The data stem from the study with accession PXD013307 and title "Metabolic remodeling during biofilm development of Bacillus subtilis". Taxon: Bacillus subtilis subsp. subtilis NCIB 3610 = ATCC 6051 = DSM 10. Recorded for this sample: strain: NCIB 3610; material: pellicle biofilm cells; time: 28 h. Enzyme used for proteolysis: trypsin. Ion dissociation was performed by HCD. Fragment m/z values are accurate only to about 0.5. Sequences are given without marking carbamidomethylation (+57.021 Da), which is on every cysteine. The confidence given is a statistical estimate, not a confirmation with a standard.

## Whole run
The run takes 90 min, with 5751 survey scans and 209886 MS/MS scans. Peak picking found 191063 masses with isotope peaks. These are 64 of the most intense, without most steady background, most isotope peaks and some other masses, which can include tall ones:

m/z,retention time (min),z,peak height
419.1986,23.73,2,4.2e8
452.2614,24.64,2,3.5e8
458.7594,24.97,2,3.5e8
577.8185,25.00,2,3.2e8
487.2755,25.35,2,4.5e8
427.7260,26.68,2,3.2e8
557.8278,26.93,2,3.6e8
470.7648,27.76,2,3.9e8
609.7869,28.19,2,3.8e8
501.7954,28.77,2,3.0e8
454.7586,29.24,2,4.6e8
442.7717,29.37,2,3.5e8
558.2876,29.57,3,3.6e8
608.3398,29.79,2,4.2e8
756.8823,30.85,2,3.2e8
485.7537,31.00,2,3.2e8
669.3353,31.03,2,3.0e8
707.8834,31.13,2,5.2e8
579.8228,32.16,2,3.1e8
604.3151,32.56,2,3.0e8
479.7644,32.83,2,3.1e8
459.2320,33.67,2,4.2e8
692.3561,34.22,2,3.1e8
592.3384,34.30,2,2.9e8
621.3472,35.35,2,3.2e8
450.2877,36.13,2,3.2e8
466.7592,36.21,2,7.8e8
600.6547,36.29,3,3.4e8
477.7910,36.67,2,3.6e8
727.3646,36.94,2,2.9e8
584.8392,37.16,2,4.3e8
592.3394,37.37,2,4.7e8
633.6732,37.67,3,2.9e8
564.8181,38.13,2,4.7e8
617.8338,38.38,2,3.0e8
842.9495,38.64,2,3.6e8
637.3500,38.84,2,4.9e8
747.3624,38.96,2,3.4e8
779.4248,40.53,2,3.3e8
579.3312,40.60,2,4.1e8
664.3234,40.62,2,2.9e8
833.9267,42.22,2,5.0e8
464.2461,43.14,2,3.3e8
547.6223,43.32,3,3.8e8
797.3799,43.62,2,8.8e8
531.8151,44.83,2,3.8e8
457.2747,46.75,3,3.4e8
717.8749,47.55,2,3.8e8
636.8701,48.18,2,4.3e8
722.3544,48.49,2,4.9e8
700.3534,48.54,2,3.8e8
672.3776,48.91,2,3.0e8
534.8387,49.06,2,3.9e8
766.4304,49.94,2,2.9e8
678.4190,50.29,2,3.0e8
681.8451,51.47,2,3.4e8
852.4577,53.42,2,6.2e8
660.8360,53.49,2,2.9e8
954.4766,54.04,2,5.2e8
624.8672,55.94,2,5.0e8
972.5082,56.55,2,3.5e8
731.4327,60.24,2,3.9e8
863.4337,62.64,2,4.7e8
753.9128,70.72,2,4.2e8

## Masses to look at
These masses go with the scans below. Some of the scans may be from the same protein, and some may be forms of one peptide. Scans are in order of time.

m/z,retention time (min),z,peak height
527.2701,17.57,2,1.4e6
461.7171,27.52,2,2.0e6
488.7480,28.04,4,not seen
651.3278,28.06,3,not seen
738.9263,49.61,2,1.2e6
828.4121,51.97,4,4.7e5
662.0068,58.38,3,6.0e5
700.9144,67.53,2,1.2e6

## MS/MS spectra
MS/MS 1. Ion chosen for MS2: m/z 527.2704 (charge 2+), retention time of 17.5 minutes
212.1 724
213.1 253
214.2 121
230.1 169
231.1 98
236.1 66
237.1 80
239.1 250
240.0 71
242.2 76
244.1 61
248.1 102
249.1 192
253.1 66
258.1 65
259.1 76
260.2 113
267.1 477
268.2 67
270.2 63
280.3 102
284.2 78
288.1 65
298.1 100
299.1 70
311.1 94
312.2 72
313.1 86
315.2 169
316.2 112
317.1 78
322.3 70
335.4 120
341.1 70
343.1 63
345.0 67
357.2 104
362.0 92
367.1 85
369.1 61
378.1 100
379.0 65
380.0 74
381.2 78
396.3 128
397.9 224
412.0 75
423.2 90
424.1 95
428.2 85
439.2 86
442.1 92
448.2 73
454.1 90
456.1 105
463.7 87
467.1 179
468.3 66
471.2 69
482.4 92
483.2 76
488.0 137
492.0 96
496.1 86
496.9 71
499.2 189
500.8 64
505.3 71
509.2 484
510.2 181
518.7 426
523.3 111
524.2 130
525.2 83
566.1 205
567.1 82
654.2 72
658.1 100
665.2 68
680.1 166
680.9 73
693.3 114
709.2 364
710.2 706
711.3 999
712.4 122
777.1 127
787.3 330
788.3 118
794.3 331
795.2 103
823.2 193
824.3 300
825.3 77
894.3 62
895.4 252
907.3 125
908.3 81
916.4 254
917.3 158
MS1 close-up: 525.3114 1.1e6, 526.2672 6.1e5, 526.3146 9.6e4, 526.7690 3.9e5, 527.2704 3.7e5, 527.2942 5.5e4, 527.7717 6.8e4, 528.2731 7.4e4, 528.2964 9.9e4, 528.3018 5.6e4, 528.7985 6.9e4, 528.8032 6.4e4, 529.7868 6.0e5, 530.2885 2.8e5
Rank 1: HEEAVNNIK
Certainty: 0.99
Other possibilities: n/a
Annotated peaks: a2 (239.1), y2-H2O (242.2), y2 (260.2), b2 (267.1), b3-H2O (378.1), b4 (467.1), b4 isotope (468.3), y4-NH3 (471.2), parent-H2O^2 (518.7), b5 (566.1), b5 isotope (567.1), b6 (680.1), y7 (787.3), y7 isotope (788.3), b7 (794.3), b7 isotope (795.2), b8 (907.3), b8 isotope (908.3), y8 (916.4), y8 isotope (917.3)

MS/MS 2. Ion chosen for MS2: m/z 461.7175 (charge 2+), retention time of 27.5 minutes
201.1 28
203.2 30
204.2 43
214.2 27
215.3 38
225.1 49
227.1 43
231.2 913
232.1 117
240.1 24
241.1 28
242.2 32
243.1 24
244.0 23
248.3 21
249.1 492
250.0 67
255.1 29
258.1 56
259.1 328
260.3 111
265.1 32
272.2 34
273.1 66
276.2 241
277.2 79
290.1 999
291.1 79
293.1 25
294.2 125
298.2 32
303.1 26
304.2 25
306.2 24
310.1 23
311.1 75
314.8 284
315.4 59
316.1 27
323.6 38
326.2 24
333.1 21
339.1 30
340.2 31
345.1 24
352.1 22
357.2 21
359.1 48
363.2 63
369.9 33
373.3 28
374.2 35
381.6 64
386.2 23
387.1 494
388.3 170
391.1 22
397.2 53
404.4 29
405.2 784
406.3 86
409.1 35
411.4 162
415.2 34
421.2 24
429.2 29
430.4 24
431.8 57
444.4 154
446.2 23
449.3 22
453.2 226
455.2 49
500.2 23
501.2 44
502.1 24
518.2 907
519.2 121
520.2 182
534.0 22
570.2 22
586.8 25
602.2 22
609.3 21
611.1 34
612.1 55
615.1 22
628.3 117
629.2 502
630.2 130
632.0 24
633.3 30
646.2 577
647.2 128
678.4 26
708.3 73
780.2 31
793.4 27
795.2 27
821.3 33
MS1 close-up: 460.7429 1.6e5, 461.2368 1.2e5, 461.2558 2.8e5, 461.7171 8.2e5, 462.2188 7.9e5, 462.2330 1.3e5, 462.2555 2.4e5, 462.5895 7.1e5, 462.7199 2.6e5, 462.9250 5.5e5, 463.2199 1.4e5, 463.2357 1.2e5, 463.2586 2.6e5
Rank 1: EFQLDDR
Certainty: 0.99
Other possibilities: n/a
Annotated peaks: a2 (249.1), b2-H2O (259.1), y2-NH3 (273.1), y2 (290.1), y5-H2O^2 (314.8), b3-H2O (387.1), b3-H2O isotope (388.3), y3 or b3 (405.2), y4 (518.2), y4 isotope (519.2), y5-H2O (628.3), b5 (633.3), y5 (646.2), y5 isotope (647.2), y6 (793.4)

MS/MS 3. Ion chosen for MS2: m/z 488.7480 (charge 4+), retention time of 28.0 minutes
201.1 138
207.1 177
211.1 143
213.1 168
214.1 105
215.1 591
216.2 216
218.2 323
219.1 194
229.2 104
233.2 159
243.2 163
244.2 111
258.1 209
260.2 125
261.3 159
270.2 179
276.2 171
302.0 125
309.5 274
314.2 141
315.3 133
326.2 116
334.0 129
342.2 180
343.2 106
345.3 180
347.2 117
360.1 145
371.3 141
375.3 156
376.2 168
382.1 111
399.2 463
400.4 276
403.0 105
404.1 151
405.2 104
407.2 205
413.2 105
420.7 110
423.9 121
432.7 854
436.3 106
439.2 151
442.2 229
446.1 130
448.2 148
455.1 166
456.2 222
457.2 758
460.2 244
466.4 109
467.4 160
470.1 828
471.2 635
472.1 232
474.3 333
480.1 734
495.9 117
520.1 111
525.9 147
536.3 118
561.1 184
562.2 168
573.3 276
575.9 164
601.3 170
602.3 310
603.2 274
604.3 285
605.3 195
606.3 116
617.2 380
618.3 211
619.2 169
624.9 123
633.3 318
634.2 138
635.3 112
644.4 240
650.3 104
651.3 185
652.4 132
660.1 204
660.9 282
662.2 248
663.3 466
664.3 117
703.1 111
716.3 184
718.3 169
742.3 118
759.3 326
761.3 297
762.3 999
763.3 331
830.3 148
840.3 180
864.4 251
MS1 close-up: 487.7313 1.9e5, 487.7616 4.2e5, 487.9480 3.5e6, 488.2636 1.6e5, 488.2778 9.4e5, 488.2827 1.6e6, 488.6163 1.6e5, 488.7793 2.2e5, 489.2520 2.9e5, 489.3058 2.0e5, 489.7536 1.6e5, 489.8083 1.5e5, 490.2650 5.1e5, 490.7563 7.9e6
Rank 1: RLEAYAEEHHVPIMEK
Certainty: 0.99
Other possibilities: n/a
Annotated peaks: b2 (270.2), y2 (276.2), b3 (399.2), y3 (407.2), b4 (470.1), y8^2 (495.9), y4 (520.1), y5 (617.2), y10^2 (624.9), b5 (633.3), b5 isotope (634.2), y6 (716.3)

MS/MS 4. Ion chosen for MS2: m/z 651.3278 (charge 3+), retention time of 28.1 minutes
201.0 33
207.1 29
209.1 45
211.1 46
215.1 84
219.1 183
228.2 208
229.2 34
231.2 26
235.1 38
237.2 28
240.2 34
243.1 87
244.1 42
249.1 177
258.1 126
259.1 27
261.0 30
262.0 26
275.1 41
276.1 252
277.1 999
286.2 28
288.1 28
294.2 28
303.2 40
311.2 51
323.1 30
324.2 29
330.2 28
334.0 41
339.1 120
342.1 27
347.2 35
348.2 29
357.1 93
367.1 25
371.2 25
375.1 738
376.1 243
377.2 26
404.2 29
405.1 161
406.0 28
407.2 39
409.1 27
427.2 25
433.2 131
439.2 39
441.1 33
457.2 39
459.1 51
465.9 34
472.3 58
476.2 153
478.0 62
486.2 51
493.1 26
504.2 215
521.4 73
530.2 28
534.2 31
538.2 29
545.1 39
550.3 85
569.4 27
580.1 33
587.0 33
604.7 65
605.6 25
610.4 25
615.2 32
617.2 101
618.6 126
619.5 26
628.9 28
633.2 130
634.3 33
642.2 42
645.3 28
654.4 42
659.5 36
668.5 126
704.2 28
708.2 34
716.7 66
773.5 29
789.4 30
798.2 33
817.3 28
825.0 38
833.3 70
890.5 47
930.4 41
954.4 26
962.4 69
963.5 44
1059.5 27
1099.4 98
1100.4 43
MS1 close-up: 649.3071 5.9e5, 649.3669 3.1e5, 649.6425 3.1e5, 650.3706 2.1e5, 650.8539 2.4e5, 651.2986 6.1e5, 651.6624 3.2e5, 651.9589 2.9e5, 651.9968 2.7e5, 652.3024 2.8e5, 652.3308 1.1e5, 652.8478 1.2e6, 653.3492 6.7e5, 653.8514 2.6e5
The same neutral mass as scan 3, at another charge and at about the same time. The peaks in common include that scan's b5, y2, y3 and y5.
Rank 1: RLEAYAEEHHVPIMEK
Certainty: 0.99
Other possibilities: n/a
Annotated peaks: y2-H2O (258.1), y2 (276.1), y3 (407.2), b9^2 (550.3), b5-H2O (615.2), y5 (617.2), b10^2 (618.6), b5 (633.2), b5 isotope (634.3), b11^2 (668.5), b6 (704.2), b7 (833.3), b8 (962.4), b8 isotope (963.5), b9 (1099.4), b9 isotope (1100.4)

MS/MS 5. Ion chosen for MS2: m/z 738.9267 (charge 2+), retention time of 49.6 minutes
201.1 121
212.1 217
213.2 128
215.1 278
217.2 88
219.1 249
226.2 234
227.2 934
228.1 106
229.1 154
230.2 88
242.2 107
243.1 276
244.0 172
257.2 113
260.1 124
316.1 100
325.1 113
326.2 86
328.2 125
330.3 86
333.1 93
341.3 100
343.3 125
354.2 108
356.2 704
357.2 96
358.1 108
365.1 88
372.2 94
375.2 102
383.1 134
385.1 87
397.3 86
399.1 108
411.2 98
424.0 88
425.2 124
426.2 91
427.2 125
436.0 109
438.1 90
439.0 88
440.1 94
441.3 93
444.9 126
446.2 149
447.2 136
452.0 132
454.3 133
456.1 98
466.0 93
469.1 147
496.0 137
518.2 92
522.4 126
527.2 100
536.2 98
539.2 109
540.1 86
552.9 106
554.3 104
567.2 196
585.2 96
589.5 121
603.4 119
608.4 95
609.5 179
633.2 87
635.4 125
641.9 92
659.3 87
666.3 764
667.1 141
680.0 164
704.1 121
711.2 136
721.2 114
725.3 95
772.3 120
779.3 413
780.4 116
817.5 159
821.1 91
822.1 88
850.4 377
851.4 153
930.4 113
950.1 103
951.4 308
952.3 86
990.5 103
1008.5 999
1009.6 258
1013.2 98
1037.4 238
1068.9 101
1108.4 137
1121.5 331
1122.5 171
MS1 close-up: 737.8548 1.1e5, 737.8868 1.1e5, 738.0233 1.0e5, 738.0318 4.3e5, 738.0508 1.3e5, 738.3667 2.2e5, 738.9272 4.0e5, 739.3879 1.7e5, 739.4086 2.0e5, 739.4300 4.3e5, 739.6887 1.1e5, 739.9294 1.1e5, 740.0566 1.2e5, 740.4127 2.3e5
Rank 1: ILEIGTAIGYSAIR
Certainty: 0.99
Other possibilities: n/a
Annotated peaks: b2 (227.2), a3 (328.2), b3 (356.2), b3 isotope (357.2), y4 (446.2), y6 (666.3), y6 isotope (667.1), y7 (779.3), y7 isotope (780.4), y8 (850.4), y8 isotope (851.4), y9 (951.4), y9 isotope (952.3), y10 (1008.5), y10 isotope (1009.6), y11 (1121.5), y11 isotope (1122.5)

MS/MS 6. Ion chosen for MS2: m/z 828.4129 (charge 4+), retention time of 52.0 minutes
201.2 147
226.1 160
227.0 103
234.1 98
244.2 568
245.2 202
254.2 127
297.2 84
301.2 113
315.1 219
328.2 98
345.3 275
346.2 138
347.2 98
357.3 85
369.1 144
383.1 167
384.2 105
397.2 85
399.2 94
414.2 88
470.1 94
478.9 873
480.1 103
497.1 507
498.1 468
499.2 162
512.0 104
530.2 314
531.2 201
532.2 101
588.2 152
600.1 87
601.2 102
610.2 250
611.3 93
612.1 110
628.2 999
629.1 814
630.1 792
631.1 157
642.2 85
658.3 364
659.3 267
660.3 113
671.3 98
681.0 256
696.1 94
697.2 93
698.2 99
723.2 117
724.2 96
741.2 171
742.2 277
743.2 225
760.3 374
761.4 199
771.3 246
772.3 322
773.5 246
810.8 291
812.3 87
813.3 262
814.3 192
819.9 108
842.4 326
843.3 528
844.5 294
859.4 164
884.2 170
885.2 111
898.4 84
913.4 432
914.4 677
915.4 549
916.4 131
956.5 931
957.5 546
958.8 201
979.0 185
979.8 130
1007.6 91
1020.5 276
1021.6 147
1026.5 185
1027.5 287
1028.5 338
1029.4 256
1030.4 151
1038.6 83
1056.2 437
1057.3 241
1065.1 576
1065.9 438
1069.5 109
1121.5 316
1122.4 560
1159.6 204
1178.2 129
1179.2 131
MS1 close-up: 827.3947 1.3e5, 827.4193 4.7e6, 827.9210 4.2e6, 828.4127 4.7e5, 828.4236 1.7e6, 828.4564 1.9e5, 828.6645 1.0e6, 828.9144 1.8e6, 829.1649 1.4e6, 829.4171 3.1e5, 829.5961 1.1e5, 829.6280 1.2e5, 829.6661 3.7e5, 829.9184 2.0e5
Rank 1: IDEYNHWLMNHPDYQTAIIPVGDGLAISK
Certainty: 0.99
Other possibilities: n/a
Annotated peaks: a2 (201.2), y2 (234.1), y10^2 (478.9), y6 (588.2), y8 (760.3), y8 isotope (761.4), b6 (772.3), y9 (859.4), y10 (956.5), y10 isotope (957.5), b15^2 (979.0), y27^3 (1028.5), b17^2 (1065.1), y11 (1069.5), b18^2 (1121.5), b19^2 (1178.2)

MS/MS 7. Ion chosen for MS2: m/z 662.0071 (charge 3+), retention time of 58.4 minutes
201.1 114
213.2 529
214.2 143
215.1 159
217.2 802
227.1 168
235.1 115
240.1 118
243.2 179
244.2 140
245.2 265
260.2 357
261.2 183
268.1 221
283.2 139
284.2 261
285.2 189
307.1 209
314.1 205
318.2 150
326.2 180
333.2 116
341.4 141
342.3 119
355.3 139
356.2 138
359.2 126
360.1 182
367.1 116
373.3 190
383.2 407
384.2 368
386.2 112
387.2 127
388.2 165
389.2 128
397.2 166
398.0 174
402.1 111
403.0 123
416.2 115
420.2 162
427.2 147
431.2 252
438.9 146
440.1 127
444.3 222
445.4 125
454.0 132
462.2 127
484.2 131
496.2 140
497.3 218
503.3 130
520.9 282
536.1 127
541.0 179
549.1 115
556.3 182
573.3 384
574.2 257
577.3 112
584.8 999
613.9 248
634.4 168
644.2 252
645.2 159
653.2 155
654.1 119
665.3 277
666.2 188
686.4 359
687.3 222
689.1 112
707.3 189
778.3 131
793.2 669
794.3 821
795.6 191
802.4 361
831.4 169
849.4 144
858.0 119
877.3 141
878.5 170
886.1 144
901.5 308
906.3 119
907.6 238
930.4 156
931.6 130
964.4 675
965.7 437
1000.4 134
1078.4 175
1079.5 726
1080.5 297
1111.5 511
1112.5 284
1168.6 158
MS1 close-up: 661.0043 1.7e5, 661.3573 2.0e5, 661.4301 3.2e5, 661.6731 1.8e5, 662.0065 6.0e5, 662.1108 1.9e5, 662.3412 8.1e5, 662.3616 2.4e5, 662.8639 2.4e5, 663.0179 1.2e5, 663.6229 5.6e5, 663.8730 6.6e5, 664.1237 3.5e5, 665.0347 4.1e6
Rank 1: TDRYEQINDYIEALLK
Certainty: 0.99
Other possibilities: n/a
Annotated peaks: y2 (260.2), b5^2 (333.2), y3 (373.3), b6^2 (397.2), y4-NH3 (427.2), y4 (444.3), b4 (536.1), y5 (573.3), b5 (665.3), y6 (686.4), b6 (793.2), y7 (849.4), b7 (906.3), y8 (964.4)

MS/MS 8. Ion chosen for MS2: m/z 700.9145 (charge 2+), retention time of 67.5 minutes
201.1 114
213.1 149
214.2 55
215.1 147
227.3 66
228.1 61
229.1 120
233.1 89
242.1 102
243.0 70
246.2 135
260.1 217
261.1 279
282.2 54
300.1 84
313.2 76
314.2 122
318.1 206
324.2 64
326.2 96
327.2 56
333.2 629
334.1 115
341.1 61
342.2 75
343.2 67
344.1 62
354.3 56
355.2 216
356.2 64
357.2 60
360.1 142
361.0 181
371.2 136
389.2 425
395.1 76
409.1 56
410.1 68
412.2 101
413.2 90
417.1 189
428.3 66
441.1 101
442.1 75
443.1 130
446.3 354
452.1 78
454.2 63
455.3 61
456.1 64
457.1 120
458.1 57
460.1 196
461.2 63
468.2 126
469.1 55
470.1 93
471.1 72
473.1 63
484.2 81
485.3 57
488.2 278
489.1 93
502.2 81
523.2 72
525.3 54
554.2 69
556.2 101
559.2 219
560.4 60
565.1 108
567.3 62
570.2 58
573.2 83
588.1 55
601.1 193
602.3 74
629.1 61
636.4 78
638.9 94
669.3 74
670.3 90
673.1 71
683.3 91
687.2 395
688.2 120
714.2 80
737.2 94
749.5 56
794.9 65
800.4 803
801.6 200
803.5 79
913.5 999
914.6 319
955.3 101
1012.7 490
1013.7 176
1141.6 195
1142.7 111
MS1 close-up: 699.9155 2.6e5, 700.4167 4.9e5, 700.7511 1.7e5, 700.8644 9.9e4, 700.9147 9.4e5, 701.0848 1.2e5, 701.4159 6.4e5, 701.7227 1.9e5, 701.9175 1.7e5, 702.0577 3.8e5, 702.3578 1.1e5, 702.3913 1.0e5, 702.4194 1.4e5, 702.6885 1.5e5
Rank 1: AGMEVLLQILSVK
Certainty: 0.99
Other possibilities: n/a
Annotated peaks: y2-NH3 (229.1), b3-H2O (242.1), y2 (246.2), b3 (260.1), y3 (333.2), a4 (361.0), b4-H2O (371.2), b4 (389.2), y4-H2O (428.3), y4 (446.3), a5 (460.1), b5-H2O (470.1), b5 (488.2), b5 isotope (489.1), y5 (559.2), y5 isotope (560.4), b6 (601.1), b6 isotope (602.3), y6-H2O (669.3), y6-NH3 (670.3), y6 (687.2), y6 isotope (688.2), b7 (714.2), y7 (800.4), y7 isotope (801.6), y8 (913.5), y8 isotope (914.6), b9 (955.3), y9 (1012.7), y9 isotope (1013.7), y10 (1141.6), y10 isotope (1142.7)

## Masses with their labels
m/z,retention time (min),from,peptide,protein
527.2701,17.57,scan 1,HEEAVNNIK,trmR
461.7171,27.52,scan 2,EFQLDDR,trmR
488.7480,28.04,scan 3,RLEAYAEEHHVPIMEK,trmR
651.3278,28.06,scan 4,RLEAYAEEHHVPIMEK,trmR
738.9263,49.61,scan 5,ILEIGTAIGYSAIR,trmR
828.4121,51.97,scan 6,IDEYNHWLMNHPDYQTAIIPVGDGLAISK,trmR
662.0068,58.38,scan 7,TDRYEQINDYIEALLK,trmR
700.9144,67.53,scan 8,AGMEVLLQILSVK,trmR

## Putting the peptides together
- Scans 1, 2, 3, 4, 5, 6, 7 and 8: 7 peptides of tRNA 5-hydroxyuridine methyltransferase (trmR, O32036). These scans cover residues 2-17, 25-53, 58-71, 91-106 and 186-214 of its 217 residues.